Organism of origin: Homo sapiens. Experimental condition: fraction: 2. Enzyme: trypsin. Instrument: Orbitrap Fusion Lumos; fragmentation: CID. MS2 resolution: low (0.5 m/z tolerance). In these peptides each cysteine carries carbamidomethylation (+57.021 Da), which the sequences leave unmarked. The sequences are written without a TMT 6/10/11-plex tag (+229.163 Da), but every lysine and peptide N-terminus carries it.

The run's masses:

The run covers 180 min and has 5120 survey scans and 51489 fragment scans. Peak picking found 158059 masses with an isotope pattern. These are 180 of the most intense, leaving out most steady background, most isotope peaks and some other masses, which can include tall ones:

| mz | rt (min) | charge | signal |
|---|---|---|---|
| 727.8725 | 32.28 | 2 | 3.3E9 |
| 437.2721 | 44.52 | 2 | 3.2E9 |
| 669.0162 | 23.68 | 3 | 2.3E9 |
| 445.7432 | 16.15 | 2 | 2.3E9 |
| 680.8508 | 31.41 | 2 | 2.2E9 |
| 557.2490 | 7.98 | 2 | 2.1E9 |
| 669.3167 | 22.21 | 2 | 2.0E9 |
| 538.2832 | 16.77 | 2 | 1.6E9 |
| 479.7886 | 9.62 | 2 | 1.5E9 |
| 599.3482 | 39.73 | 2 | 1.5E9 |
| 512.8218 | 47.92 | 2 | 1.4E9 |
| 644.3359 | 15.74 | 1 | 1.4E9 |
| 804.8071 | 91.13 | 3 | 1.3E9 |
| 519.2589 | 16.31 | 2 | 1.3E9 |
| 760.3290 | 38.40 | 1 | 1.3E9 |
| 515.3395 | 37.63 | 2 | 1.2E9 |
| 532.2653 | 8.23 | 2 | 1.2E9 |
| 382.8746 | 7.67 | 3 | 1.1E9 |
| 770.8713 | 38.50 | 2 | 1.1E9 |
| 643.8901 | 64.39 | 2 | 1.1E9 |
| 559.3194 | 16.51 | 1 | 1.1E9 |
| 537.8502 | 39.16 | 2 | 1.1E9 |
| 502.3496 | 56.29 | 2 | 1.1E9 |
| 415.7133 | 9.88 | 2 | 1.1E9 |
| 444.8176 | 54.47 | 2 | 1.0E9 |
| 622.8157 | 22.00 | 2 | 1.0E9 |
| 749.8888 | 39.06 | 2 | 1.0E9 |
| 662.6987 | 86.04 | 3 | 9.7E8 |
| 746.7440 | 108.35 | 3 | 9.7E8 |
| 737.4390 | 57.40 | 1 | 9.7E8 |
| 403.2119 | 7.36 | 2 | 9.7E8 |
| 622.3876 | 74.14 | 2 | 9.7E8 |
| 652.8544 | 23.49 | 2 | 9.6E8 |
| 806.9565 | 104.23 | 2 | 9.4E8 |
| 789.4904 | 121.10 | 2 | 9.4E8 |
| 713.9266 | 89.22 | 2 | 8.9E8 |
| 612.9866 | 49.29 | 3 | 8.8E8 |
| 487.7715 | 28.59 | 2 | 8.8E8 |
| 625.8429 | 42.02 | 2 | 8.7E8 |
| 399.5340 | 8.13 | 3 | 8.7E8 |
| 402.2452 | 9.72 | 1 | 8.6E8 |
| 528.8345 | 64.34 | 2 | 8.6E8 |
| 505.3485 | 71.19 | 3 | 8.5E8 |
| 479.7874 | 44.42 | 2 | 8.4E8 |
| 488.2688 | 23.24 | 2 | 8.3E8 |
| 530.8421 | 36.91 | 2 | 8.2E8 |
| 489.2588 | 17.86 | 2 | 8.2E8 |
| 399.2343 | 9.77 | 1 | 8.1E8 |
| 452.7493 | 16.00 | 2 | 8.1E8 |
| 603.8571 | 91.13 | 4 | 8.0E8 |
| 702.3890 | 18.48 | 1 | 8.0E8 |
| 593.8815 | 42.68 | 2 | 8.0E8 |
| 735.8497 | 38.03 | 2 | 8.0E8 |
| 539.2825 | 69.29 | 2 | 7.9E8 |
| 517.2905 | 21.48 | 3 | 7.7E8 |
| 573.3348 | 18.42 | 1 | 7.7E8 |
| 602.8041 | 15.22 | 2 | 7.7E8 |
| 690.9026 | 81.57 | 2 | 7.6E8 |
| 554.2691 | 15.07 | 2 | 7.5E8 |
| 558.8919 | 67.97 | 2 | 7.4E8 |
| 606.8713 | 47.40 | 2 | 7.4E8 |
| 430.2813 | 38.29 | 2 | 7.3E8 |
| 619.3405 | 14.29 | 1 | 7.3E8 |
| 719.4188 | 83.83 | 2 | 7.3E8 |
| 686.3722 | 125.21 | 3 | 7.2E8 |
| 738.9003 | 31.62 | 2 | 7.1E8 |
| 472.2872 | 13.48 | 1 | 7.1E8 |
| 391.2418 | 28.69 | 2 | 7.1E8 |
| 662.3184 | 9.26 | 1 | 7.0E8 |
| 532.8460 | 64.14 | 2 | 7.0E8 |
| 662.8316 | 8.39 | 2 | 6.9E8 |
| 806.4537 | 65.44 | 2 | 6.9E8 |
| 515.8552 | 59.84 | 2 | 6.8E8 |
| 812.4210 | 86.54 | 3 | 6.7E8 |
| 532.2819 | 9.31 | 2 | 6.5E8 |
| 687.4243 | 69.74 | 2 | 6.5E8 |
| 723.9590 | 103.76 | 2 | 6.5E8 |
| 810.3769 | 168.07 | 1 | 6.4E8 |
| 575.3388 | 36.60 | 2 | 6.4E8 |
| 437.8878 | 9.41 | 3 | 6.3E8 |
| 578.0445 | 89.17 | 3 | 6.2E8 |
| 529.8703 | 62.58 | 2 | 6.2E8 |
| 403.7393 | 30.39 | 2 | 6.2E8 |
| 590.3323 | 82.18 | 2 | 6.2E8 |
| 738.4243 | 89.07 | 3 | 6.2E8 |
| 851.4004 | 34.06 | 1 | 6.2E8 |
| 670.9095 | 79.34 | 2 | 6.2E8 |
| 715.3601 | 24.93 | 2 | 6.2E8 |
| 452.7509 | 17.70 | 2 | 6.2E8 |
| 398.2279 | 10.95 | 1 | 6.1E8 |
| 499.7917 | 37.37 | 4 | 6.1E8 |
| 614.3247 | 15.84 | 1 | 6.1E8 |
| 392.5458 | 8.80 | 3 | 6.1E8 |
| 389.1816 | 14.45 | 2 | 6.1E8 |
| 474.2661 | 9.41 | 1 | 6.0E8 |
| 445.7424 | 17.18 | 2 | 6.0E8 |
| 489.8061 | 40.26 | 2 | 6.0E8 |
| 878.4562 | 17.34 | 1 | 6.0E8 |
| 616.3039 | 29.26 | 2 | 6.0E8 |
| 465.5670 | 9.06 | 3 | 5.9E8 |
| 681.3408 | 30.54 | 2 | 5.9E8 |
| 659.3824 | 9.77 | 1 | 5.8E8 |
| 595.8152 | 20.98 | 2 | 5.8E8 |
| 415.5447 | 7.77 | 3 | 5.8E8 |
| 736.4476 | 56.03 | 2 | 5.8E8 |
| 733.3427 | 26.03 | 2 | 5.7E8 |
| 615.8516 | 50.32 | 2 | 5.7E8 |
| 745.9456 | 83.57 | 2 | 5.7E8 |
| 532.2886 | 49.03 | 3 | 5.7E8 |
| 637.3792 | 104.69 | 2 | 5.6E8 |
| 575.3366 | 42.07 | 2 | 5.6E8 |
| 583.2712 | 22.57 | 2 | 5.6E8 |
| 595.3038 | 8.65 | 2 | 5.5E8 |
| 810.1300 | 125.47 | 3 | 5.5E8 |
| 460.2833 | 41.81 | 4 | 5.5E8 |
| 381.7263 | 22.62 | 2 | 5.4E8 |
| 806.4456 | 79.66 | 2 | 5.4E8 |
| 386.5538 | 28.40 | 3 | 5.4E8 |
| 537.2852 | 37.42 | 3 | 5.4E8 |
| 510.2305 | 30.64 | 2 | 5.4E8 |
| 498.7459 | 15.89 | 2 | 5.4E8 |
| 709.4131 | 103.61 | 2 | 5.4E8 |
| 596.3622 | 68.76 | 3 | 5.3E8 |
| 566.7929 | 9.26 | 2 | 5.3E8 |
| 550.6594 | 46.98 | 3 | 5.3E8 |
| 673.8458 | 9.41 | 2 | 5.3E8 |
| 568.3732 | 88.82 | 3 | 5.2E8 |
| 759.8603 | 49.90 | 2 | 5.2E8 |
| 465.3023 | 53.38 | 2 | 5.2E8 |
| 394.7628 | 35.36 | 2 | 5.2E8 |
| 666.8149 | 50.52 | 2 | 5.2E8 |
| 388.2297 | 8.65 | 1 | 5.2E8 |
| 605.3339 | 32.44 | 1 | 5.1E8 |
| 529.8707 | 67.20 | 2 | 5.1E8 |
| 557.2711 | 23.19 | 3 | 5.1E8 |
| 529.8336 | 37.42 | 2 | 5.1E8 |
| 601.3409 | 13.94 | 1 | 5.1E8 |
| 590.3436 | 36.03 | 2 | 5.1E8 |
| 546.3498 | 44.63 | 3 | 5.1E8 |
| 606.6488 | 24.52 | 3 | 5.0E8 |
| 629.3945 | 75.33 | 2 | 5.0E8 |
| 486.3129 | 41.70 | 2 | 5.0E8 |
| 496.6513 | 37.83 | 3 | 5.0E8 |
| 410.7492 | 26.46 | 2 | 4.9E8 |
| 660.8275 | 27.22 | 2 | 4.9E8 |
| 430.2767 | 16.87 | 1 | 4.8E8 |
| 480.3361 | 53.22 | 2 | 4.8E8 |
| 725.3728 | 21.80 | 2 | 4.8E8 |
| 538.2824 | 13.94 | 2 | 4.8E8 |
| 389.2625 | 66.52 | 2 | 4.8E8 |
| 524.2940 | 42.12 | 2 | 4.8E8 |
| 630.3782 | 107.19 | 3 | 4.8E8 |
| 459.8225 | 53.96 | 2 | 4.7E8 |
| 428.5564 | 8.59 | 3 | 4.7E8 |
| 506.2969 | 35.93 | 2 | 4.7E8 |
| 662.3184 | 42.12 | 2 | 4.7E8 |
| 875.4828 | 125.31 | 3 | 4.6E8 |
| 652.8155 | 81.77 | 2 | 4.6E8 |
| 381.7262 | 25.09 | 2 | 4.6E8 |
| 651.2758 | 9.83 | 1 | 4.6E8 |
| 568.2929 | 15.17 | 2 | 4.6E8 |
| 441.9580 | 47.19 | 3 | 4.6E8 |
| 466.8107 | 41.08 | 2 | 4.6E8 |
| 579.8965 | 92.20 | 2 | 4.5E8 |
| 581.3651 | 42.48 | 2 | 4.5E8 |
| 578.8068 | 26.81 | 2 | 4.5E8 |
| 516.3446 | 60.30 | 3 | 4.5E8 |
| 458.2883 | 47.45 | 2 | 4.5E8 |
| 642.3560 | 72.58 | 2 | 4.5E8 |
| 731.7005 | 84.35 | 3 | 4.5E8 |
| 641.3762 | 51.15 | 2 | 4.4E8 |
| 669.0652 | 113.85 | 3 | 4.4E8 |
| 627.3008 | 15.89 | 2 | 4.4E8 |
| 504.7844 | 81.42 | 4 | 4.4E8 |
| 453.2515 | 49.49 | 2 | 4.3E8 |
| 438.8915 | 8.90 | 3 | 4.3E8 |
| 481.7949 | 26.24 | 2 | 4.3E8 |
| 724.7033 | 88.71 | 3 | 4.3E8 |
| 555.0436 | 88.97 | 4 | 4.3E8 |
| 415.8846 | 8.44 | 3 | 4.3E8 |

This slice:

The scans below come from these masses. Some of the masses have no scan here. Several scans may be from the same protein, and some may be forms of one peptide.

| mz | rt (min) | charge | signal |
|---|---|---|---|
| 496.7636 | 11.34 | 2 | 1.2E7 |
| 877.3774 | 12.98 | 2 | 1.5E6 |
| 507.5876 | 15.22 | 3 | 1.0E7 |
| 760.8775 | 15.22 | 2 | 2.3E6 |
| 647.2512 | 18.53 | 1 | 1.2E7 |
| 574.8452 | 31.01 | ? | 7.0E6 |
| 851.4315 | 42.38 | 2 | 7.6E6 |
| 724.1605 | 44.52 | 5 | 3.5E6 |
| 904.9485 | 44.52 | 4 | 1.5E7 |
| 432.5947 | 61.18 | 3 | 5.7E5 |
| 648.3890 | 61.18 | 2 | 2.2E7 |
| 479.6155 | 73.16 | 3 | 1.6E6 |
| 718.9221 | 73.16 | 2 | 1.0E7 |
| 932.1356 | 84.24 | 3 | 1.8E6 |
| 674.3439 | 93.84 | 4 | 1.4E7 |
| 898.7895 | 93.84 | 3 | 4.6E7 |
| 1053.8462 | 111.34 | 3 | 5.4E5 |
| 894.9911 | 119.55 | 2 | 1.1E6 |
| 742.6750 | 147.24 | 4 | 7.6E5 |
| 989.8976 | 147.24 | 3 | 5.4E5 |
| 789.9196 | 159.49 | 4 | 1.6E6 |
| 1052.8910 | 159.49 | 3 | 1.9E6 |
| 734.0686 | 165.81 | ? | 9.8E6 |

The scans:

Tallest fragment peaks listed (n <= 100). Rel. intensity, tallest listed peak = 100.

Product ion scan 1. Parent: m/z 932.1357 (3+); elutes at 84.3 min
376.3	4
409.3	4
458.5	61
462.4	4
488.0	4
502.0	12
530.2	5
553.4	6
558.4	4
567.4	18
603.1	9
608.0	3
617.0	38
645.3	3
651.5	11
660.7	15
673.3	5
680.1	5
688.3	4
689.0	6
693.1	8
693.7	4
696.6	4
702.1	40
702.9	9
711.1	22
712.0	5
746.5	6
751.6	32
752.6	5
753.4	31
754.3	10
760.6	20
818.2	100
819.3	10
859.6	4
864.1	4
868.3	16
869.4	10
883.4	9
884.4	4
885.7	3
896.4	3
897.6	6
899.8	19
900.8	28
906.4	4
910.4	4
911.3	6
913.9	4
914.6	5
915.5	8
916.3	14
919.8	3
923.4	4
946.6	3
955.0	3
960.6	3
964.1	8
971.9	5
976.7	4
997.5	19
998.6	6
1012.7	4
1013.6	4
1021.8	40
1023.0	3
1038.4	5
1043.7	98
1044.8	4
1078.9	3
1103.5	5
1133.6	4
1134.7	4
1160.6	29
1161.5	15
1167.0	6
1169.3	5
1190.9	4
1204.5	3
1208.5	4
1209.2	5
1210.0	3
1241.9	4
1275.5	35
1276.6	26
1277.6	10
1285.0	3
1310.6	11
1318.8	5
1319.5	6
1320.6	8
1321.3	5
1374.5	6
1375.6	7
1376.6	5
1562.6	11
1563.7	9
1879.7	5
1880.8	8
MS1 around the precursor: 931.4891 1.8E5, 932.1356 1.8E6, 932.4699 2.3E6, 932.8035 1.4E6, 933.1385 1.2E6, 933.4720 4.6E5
Suggested sequence: NKVDSMVSTVDYEDYQSVTR (99%)
Interpreted peaks: 458.5 b4 2+, 462.4 y4, 502.0 b5 2+, 567.4 b6 2+, 617.0 b7 2+, 651.5 b8-H2O 2+, 660.7 b8 2+, 702.1 b9-H2O 2+, 711.1 b9 2+, 751.6 b10-H2O 2+, 753.4 y6, 754.3 y6 iso1, 760.6 b10 2+, 818.2 b11 2+, 868.3 y7, 869.4 y7 iso1, 897.6 b4-H2O, 899.8 b12 2+, 915.5 b4, 964.1 b13 2+, 997.5 y8, 998.6 y8 iso1, 1021.8 b14 2+, 1133.6 b6, 1134.7 b6 iso1, 1160.6 y9, 1161.5 y9 iso1, 1167.0 b16 2+, 1275.5 y10, 1276.6 y10 iso1, 1310.6 b19 2+, 1562.6 y13, 1563.7 y13 iso1

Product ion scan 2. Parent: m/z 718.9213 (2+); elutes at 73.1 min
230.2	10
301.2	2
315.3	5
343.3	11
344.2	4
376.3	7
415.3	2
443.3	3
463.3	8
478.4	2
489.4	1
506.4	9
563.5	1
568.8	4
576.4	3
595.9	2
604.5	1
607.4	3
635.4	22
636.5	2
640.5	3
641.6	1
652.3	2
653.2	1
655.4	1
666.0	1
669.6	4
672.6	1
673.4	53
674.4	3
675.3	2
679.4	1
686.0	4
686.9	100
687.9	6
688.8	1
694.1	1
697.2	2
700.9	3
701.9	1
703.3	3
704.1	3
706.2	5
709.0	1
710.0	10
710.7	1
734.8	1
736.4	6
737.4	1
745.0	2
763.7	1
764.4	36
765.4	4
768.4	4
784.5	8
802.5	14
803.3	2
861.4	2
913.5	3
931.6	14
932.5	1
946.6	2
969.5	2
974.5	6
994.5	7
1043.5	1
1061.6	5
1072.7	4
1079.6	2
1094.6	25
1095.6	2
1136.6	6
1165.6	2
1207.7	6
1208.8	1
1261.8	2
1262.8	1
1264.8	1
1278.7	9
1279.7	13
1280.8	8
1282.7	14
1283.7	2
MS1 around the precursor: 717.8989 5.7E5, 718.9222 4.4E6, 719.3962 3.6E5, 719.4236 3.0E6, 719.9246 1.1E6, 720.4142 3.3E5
Suggested sequence: LYEEPLSK (99%)
Interpreted peaks: 315.3 a1, 343.3 b1, 376.3 y1, 463.3 y2, 478.4 a2, 506.4 b2, 576.4 y3, 607.4 a3, 635.4 b3, 636.5 b3 iso1, 673.4 y4, 674.4 y4 iso1, 710.0 parent-H2O 2+, 736.4 a4, 764.4 b4, 765.4 b4 iso1, 784.5 y5-H2O, 802.5 y5, 803.3 y5 iso1, 913.5 y6-H2O, 931.6 y6, 932.5 y6 iso1, 974.5 b6, 1061.6 b7, 1094.6 y7, 1095.6 y7 iso1

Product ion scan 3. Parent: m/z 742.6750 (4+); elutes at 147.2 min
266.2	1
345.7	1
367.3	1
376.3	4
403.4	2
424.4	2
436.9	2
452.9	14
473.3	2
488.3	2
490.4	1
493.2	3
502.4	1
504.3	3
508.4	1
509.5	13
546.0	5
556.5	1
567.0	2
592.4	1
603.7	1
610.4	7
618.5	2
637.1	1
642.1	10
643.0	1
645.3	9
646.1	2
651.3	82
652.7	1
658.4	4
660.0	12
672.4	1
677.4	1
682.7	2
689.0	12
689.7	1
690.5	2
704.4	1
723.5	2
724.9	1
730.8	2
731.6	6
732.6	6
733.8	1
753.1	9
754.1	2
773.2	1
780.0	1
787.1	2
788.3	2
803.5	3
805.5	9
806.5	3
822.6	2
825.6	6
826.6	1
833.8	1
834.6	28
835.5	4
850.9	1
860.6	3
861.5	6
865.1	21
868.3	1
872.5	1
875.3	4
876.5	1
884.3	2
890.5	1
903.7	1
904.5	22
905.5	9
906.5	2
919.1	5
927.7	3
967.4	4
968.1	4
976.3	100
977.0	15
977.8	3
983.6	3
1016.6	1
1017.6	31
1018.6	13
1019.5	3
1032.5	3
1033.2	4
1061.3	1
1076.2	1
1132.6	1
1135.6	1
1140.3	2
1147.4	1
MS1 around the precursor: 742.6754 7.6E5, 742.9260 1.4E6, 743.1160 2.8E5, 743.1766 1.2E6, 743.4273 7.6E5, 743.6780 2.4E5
Suggested sequence: VISEFVIPSVYWVEDQNKK (99%)
Interpreted peaks: 376.3 y1, 452.9 b6 2+, 488.3 y4 2+, 509.5 b7 2+, 546.0 y5 2+, 610.4 y6 2+, 642.1 b10-H2O 2+, 651.3 b10 2+ or y12 3+, 658.4 b4, 660.0 y7 2+, 689.0 y13 3+, 732.6 b11 2+, 753.1 y8 2+, 805.5 b5, 806.5 b5 iso1, 834.6 y9 2+, 904.5 b6, 905.5 b6 iso1, 927.7 y11 2+, 976.3 y12 2+, 1017.6 b7, 1018.6 b7 iso1, 1032.5 y13 2+

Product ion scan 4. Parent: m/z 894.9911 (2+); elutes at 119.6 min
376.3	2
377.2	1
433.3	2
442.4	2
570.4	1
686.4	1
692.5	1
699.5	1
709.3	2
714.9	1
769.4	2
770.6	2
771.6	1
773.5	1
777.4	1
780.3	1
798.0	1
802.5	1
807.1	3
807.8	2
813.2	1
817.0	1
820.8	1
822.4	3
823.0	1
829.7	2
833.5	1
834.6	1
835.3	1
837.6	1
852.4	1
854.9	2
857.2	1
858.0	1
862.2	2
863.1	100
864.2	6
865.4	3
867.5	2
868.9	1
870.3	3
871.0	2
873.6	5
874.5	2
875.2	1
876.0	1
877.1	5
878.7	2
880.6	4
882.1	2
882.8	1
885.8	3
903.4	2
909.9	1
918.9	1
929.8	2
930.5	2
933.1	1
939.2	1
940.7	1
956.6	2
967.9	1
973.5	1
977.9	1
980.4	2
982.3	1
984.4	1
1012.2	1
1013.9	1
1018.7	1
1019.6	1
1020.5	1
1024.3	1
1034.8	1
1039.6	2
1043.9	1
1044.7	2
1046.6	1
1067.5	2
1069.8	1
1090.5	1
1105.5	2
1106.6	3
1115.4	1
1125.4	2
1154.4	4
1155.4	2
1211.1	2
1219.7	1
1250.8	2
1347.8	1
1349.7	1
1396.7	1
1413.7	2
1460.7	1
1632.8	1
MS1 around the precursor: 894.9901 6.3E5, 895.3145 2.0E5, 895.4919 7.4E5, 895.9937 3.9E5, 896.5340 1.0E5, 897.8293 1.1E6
Suggested sequence: VLQEAWM(ox)FYK (90%)
Interpreted peaks: 376.3 y1, 956.6 b6, 1413.7 b9

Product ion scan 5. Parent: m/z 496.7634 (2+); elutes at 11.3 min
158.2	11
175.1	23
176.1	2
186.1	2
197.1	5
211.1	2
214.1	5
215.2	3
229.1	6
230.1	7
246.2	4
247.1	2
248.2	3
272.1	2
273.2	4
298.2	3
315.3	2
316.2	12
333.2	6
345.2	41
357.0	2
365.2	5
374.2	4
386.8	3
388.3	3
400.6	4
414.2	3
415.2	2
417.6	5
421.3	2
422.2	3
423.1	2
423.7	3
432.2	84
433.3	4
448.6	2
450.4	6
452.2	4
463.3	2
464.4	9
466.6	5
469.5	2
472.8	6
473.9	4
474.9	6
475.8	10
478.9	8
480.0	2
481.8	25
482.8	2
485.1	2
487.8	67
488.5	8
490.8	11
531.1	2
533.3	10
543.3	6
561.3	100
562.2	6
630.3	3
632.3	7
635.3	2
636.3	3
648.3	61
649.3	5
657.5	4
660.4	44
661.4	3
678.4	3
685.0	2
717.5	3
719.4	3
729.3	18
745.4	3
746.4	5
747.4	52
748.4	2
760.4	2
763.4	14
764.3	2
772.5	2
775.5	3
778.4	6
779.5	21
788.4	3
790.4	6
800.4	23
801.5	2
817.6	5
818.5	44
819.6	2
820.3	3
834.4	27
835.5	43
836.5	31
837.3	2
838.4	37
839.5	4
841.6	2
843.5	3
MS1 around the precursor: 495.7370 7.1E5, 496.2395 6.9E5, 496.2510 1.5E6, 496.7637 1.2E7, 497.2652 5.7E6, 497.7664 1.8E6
Suggested sequence: DSEVSAR (99%)
Interpreted peaks: 158.2 y1-NH3, 175.1 y1, 229.1 y2-NH3, 246.2 y2, 333.2 y3, 345.2 b1, 432.2 y4 or b2, 487.8 parent-H2O 2+, 533.3 a3, 561.3 y5 or b3, 630.3 y6-H2O, 648.3 y6, 649.3 y6 iso1, 660.4 b4, 661.4 b4 iso1, 729.3 b5-H2O, 747.4 b5, 748.4 b5 iso1, 800.4 b6-H2O, 801.5 b6-H2O iso1, 818.5 b6, 819.6 b6 iso1

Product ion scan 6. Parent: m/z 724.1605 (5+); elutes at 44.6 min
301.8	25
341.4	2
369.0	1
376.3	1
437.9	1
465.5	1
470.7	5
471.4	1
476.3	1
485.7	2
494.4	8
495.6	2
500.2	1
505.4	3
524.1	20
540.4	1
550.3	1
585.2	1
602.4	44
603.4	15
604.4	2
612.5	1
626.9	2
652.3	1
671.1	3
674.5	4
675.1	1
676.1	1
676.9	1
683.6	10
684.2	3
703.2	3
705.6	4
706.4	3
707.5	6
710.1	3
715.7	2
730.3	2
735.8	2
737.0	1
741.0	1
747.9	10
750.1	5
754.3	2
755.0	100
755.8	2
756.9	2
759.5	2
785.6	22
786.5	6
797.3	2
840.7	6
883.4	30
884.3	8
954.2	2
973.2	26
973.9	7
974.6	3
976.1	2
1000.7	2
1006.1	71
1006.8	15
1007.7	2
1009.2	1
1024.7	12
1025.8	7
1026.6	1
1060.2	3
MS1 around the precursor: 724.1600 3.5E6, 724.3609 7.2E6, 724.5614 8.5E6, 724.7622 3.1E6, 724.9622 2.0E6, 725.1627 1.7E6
Suggested sequence: RSEDEPPAASASAAPPPQRDEEEPDGVPEK (99%)
Interpreted peaks: 301.8 b3 2+ or y3 2+, 505.4 y2, 602.4 y3, 603.4 y3 iso1, 671.1 b11 2+, 683.6 y16 3+ or y4-H2O, 750.1 b13 2+, 785.6 b14 2+, 883.4 b23 3+, 973.2 b26 3+, 1006.1 y27 3+ or b27 3+, 1024.7 y16 2+, 1060.2 y17 2+

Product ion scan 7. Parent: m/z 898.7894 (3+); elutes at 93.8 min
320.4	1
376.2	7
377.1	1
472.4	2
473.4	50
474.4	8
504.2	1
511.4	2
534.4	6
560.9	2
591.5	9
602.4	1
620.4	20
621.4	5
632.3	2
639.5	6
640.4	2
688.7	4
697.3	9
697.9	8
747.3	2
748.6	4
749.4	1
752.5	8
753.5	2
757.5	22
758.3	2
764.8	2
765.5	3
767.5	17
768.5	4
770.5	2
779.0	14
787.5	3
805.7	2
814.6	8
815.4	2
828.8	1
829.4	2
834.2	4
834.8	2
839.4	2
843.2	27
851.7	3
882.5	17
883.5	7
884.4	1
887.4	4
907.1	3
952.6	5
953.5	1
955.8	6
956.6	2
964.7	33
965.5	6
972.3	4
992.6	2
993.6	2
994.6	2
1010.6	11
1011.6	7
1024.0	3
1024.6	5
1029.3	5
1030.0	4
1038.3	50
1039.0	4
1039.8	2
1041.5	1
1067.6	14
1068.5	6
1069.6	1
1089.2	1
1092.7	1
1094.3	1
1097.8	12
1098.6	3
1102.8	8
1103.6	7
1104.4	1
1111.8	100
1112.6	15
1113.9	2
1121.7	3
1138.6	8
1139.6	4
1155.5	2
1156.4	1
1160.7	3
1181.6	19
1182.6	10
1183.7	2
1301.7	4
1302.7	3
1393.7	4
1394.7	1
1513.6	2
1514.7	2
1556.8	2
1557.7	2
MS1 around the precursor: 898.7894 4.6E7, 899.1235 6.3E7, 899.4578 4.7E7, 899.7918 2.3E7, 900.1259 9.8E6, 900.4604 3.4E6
Suggested sequence: GSHQISLDNPDYQQDFFPK (99%)
Interpreted peaks: 376.2 y1, 377.1 y1 iso1, 473.4 y2, 474.4 y2 iso1, 511.4 b3, 534.4 b8 2+, 591.5 b9 2+, 620.4 y3, 697.3 b11 2+, 752.5 b5, 753.5 b5 iso1, 757.5 y10 2+, 767.5 y4, 768.5 y4 iso1, 779.0 b12 2+, 814.6 y11 2+, 839.4 b6, 843.2 b13 2+, 882.5 y5, 883.5 y5 iso1, 907.1 b14 2+, 952.6 b7, 953.5 b7 iso1, 964.7 b15 2+, 993.6 y6-NH3, 994.6 y6-NH3 iso1, 1010.6 y6, 1011.6 y6 iso1, 1038.3 b16 2+, 1067.6 b8, 1068.5 b8 iso1, 1102.8 b17-H2O 2+, 1111.8 b17 2+, 1121.7 y7-NH3, 1138.6 y7, 1139.6 y7 iso1, 1181.6 b9, 1182.6 b9 iso1, 1301.7 y8, 1302.7 y8 iso1, 1393.7 b11, 1394.7 b11 iso1, 1556.8 b12, 1557.7 b12 iso1

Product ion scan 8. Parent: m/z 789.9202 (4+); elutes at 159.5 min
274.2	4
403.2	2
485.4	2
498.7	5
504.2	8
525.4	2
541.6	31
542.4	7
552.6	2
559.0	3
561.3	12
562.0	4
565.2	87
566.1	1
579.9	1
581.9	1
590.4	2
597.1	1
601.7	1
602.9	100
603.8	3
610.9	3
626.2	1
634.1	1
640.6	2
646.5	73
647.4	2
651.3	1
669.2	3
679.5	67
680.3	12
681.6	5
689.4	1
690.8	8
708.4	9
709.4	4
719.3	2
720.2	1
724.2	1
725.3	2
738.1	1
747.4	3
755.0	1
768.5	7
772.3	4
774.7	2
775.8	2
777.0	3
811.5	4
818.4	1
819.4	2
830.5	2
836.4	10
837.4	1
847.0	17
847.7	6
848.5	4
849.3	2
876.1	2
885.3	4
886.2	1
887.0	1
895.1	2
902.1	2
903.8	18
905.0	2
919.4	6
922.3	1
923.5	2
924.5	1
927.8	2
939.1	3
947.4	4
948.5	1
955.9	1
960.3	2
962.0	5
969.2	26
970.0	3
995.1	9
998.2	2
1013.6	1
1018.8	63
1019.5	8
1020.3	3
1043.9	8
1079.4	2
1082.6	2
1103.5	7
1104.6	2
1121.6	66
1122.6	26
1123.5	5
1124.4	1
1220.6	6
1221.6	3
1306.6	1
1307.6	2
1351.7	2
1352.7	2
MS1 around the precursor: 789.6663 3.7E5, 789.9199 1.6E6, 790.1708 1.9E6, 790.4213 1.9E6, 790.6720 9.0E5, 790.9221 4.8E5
Suggested sequence: N(deam)HVQPYIPSILEALMVPTSQGFTEVR (75%); NHVQ(deam)PYIPSILEALMVPTSQGFTEVR (20%)
Same sequence; the site is what is uncertain.
Interpreted peaks for the leading candidate: 274.2 y2, 504.2 y4, 541.6 b7 2+, 561.3 y10 2+, 590.4 b8 2+, 610.9 y11 2+, 690.8 b10 2+, 708.4 y6, 768.5 y14 2+, 811.5 b12 2+, 819.4 y7-NH3, 836.4 y7, 837.4 y7 iso1, 847.0 b13 2+, 903.8 b14 2+, 969.2 b15 2+, 1018.8 b16 2+, 1103.5 y10-H2O, 1104.6 y10-H2O iso1, 1121.6 y10, 1122.6 y10 iso1, 1220.6 y11, 1221.6 y11 iso1

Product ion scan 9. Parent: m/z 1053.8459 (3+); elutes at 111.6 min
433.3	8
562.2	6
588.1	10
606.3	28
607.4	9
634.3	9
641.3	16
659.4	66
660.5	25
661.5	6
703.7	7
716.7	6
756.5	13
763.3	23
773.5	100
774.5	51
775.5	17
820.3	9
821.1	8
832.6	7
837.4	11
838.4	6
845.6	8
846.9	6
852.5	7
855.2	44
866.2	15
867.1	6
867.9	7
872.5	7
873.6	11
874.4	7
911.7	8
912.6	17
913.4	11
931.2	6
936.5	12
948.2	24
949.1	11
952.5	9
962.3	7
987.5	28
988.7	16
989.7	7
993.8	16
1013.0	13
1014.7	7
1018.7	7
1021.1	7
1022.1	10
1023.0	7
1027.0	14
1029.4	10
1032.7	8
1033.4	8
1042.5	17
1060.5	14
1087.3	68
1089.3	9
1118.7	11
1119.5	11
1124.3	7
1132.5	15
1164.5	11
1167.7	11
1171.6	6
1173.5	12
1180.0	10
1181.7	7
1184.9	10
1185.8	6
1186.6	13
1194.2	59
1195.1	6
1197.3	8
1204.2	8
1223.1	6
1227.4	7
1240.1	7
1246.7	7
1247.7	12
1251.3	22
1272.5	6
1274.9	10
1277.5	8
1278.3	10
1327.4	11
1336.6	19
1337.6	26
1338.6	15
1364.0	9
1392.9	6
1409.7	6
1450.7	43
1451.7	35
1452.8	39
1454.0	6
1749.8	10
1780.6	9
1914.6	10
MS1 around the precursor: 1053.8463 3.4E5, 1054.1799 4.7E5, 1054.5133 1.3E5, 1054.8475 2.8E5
Suggested sequence: DTCPPLM(ox)LYNPTTYQMDVNPEGK at M+1 (75%); DTCPPLM(ox)LYN(deam)PTTYQMDVNPEGK (15%); DTCPPLM(ox)LYNPTTYQ(deam)MDVNPEGK (5%)
The 1 Da shift has two readings: isotope or deamidation.
Interpreted peaks for the leading candidate: 433.3 y2, 562.2 y3, 606.3 b3, 607.4 b3 iso1, 641.3 y4-H2O, 659.4 y4, 660.5 y4 iso1, 773.5 y5, 855.2 y13 2+, 872.5 y6, 987.5 y7, 988.7 y7 iso1, 993.8 y15 2+, 1021.1 b15 2+, 1042.5 b7-H2O, 1060.5 b7, 1118.7 y8, 1173.5 b8, 1180.0 y18 2+, 1246.7 y9, 1336.6 b9, 1409.7 y10, 1450.7 b10, 1451.7 b10 iso1, 1749.8 b13

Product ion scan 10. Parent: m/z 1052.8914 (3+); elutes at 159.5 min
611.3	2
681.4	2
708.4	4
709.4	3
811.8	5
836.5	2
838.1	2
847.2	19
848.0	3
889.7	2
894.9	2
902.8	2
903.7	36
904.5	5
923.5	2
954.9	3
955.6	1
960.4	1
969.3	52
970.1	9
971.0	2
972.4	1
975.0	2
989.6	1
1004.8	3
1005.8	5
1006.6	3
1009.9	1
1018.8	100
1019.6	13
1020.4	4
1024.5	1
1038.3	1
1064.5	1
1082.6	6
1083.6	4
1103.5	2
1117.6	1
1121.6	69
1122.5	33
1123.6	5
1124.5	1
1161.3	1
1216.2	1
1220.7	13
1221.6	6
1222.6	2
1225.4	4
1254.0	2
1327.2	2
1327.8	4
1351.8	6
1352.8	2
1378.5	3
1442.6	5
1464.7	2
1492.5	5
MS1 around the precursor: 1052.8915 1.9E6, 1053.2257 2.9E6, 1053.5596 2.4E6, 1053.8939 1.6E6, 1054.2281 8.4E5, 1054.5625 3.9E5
Suggested sequence: N(deam)HVQPYIPSILEALMVPTSQGFTEVR (85%); NHVQ(deam)PYIPSILEALMVPTSQGFTEVR (10%)
Same sequence; the site is what is uncertain.
Interpreted peaks for the leading candidate: 708.4 y6, 836.5 y7, 838.1 b13-H2O 2+, 847.2 b13 2+, 889.7 y16 2+, 903.7 b14 2+, 969.3 b15 2+ or b6, 1018.8 b16 2+, 1082.6 b7, 1083.6 b7 iso1, 1121.6 y10, 1122.5 y10 iso1, 1220.7 y11, 1221.6 y11 iso1, 1327.2 b22 2+, 1442.6 b24 2+

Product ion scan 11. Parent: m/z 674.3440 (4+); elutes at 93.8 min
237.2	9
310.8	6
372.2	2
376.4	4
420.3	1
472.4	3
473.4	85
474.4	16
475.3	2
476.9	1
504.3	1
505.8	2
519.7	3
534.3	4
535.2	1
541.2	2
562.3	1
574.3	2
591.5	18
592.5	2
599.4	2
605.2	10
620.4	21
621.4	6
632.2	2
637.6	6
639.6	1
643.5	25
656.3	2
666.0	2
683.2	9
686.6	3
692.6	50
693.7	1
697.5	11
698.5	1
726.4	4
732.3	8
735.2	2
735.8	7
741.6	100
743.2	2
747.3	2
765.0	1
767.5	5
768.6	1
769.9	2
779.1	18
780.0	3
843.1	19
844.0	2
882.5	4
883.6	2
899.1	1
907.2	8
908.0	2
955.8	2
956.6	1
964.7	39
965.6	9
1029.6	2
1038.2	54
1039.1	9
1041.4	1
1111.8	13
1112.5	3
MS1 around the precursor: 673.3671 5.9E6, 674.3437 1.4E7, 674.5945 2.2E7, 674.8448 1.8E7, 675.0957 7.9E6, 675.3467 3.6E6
Same neutral mass as scan 7, at another charge and at about the same time. Recurring here: scan 7's b15 2+, b16 2+, b17 2+, y1, y2, y3, y4 and y5.
Suggested sequence: GSHQISLDNPDYQQDFFPK (99%)
Interpreted peaks: 237.2 y2 2+, 310.8 y3 2+, 376.4 y1, 473.4 y2, 474.4 y2 iso1, 505.8 y6 2+, 534.3 b8 2+, 591.5 b9 2+, 620.4 y3, 697.5 b11 2+, 767.5 y4, 768.6 y4 iso1, 779.1 b12 2+, 843.1 b13 2+, 882.5 y5, 883.6 y5 iso1, 907.2 b14 2+, 964.7 b15 2+, 1038.2 b16 2+, 1111.8 b17 2+

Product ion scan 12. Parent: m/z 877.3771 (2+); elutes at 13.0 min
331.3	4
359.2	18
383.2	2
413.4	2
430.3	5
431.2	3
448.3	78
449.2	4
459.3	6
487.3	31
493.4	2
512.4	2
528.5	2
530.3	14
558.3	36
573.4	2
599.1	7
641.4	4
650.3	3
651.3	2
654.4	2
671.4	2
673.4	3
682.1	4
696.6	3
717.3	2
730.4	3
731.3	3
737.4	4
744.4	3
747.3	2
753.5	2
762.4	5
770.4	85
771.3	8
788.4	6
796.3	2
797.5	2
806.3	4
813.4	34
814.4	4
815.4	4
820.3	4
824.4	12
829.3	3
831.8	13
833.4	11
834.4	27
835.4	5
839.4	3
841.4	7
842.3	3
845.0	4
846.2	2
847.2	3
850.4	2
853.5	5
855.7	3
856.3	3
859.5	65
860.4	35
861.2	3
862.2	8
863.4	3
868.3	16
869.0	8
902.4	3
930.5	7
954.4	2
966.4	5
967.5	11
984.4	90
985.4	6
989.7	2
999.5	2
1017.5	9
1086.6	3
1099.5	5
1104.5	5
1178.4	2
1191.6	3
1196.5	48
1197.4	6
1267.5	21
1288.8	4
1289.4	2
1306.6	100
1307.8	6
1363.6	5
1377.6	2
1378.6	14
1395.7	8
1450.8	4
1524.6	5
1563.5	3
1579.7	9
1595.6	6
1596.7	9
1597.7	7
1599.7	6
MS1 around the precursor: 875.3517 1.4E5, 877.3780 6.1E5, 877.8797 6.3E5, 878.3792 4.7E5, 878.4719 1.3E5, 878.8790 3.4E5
Suggested sequence: EQAPDCSSSDGSER (99%)
Interpreted peaks: 331.3 a1, 359.2 b1, 430.3 y4-H2O, 448.3 y4, 449.2 y4 iso1, 459.3 a2, 487.3 b2, 530.3 a3, 558.3 b3, 650.3 y6, 737.4 y7, 753.5 b5-NH3, 770.4 b5, 771.3 b5 iso1, 806.3 y8-H2O, 824.4 y8, 868.3 parent-H2O 2+, 902.4 a6, 930.5 b6, 966.4 y9-H2O, 967.5 y9-NH3, 984.4 y9, 985.4 y9 iso1, 999.5 b7-H2O, 1017.5 b7, 1086.6 b8-H2O, 1099.5 y10, 1104.5 b8, 1178.4 y11-H2O, 1191.6 b9, 1196.5 y11, 1197.4 y11 iso1, 1267.5 y12, 1289.4 b10-NH3, 1306.6 b10, 1307.8 b10 iso1, 1363.6 b11, 1377.6 y13-H2O, 1378.6 y13-NH3, 1395.7 y13, 1579.7 b13

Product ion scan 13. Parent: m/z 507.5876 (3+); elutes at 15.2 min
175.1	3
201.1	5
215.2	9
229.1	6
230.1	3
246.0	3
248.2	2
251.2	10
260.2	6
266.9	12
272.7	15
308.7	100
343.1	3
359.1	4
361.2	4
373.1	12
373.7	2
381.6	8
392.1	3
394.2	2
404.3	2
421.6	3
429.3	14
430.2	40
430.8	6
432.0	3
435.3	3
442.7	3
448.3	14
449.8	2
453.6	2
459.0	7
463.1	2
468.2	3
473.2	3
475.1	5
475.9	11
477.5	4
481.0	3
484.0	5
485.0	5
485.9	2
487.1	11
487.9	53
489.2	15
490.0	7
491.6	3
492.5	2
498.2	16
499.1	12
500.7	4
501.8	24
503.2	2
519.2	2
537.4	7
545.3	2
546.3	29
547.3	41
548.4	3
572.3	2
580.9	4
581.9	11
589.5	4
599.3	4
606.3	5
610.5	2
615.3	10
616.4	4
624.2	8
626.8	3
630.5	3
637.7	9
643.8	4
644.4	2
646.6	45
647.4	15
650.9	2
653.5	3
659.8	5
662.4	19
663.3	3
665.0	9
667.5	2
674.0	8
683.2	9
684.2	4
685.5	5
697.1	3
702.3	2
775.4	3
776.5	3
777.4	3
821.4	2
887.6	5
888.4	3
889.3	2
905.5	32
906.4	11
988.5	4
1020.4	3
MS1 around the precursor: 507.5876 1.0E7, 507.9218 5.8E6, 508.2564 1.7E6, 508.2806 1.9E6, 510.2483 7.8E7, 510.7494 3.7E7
Suggested sequence: RDDQDDVSSVR (99%)
Interpreted peaks: 175.1 y1, 251.2 b2 2+, 308.7 b3 2+, 361.2 y3, 373.1 b4 2+, 430.2 b5 2+, 448.3 y4, 487.9 b6 2+, 547.3 y5, 548.4 y5 iso1, 599.3 b3-NH3, 615.3 b9-H2O 2+, 662.4 y6, 663.3 y6 iso1, 665.0 b10-H2O 2+, 674.0 b10 2+, 905.5 y8, 906.4 y8 iso1, 1020.4 y9

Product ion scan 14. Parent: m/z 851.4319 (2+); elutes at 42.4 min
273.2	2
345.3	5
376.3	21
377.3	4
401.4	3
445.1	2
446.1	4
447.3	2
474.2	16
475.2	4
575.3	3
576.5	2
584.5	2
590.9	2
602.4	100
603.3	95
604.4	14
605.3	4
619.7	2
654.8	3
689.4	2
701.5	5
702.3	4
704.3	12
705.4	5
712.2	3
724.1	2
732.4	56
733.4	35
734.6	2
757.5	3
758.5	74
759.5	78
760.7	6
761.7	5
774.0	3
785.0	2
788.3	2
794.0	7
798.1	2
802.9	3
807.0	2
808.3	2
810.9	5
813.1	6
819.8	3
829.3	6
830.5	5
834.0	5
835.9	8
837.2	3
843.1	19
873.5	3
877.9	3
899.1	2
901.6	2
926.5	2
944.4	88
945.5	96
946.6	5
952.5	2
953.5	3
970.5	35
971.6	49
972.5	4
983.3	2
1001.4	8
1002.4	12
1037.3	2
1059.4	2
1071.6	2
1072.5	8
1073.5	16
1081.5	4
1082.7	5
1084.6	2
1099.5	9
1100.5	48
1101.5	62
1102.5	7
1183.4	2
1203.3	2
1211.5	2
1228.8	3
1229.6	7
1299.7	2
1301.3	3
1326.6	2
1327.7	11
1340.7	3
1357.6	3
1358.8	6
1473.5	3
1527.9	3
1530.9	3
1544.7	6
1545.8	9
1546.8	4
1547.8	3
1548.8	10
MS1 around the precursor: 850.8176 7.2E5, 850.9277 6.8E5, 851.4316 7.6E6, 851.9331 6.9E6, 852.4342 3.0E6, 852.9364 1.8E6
Suggested sequence: DEEEPDGVPEK (99%)
Interpreted peaks: 345.3 b1, 376.3 y1, 377.3 y1 iso1, 474.2 b2, 475.2 b2 iso1, 575.3 a3, 602.4 y3, 701.5 y4, 704.3 a4, 732.4 b4, 733.4 b4 iso1, 758.5 y5, 829.3 b5, 873.5 y6, 944.4 b6, 952.5 y7-H2O, 953.5 y7-NH3, 970.5 y7, 983.3 b7-H2O, 1001.4 b7, 1072.5 a8, 1081.5 y8-H2O, 1099.5 y8, 1100.5 b8, 1326.6 b10, 1340.7 y10-NH3

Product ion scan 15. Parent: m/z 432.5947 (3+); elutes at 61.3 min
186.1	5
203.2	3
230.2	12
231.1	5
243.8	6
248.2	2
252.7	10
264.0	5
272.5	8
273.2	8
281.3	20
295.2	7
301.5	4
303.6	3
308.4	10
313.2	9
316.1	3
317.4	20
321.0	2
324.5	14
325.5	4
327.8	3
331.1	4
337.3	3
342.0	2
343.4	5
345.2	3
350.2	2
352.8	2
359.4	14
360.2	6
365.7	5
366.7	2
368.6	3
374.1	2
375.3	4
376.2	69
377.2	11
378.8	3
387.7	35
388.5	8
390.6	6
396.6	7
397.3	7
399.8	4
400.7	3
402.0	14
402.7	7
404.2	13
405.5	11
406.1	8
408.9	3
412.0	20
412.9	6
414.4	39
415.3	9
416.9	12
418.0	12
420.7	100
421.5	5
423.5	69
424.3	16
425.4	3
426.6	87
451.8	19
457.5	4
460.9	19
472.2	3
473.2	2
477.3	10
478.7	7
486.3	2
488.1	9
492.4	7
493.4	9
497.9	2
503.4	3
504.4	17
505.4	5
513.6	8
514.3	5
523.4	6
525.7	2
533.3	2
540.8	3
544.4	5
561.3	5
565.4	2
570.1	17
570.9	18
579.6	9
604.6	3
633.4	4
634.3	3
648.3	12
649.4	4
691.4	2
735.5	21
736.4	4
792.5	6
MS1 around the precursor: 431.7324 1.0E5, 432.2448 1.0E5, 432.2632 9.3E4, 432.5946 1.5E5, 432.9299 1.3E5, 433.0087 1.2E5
Suggested sequence: LFGTSGQK (99%)
Interpreted peaks: 252.7 y2 2+, 281.3 y3 2+, 324.5 y4 2+ or b4 2+, 376.2 y1, 377.2 y1 iso1, 387.7 b6-H2O 2+, 404.2 y6 2+, 426.6 parent-H2O 3+, 451.8 b7-H2O 2+, 460.9 b7 2+, 477.3 y7 2+, 504.4 y2, 505.4 y2 iso1, 561.3 y3, 648.3 y4 or b4, 735.5 b5, 736.4 b5 iso1

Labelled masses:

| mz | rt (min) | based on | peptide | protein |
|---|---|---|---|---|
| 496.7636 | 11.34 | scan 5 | DSEVSAR | SAP130 |
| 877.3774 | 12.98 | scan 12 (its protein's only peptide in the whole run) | EQAPDCSSSDGSER | NEDD9 (rests on one peptide) |
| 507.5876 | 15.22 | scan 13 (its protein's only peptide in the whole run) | RDDQDDVSSVR | LARP1B (rests on one peptide) |
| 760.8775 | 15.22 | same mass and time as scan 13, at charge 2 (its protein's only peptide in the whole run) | RDDQDDVSSVR | LARP1B (rests on one peptide) |
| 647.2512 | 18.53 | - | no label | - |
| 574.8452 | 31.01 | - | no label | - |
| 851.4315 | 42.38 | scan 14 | DEEEPDGVPEK | PAWR |
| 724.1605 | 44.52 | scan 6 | RSEDEPPAASASAAPPPQRDEEEPDGVPEK | PAWR |
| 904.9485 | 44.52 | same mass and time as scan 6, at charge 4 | RSEDEPPAASASAAPPPQRDEEEPDGVPEK | PAWR |
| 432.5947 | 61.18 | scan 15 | LFGTSGQK | EGFR |
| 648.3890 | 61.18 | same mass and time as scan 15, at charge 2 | LFGTSGQK | EGFR |
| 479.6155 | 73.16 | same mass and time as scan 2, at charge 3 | LYEEPLSK | ATR |
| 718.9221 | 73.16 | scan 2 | LYEEPLSK | ATR |
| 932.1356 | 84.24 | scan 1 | NKVDSMVSTVDYEDYQSVTR | ATR |
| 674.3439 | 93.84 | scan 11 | GSHQISLDNPDYQQDFFPK | EGFR |
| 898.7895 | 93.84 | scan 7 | GSHQISLDNPDYQQDFFPK | EGFR |
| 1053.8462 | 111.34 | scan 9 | DTCPPLM(ox)LYNPTTYQMDVNPEGK at M+1 (uncertain) | EGFR |
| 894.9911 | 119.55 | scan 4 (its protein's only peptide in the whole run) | VLQEAWM(ox)FYK | KCNN4 (rests on one peptide) |
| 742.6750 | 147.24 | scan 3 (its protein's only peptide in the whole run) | VISEFVIPSVYWVEDQNKK | MKRN2 (rests on one peptide) |
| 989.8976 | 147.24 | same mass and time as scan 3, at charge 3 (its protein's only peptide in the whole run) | VISEFVIPSVYWVEDQNKK | MKRN2 (rests on one peptide) |
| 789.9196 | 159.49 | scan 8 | N(deam)HVQPYIPSILEALMVPTSQGFTEVR (site uncertain) | NIBAN2 |
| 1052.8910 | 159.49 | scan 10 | N(deam)HVQPYIPSILEALMVPTSQGFTEVR (site uncertain) | NIBAN2 |
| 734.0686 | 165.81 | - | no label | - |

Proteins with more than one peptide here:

- Scans 1 and 2: 2 peptides of Serine/threonine-protein kinase ATR (ATR, Q13535). These scans cover residues 290-297 and 1612-1631 of its 2644 residues.
- Scans 6 and 14: 2 peptides of PRKC apoptosis WT1 regulator protein (PAWR, Q96IZ0). These scans cover residues 107-136 of its 340 residues.
- Scans 7, 9, 11 and 15: 3 peptides of Epidermal growth factor receptor (EGFR, P00533). These scans cover residues 262-284, 480-487 and 1161-1179 of its 1210 residues.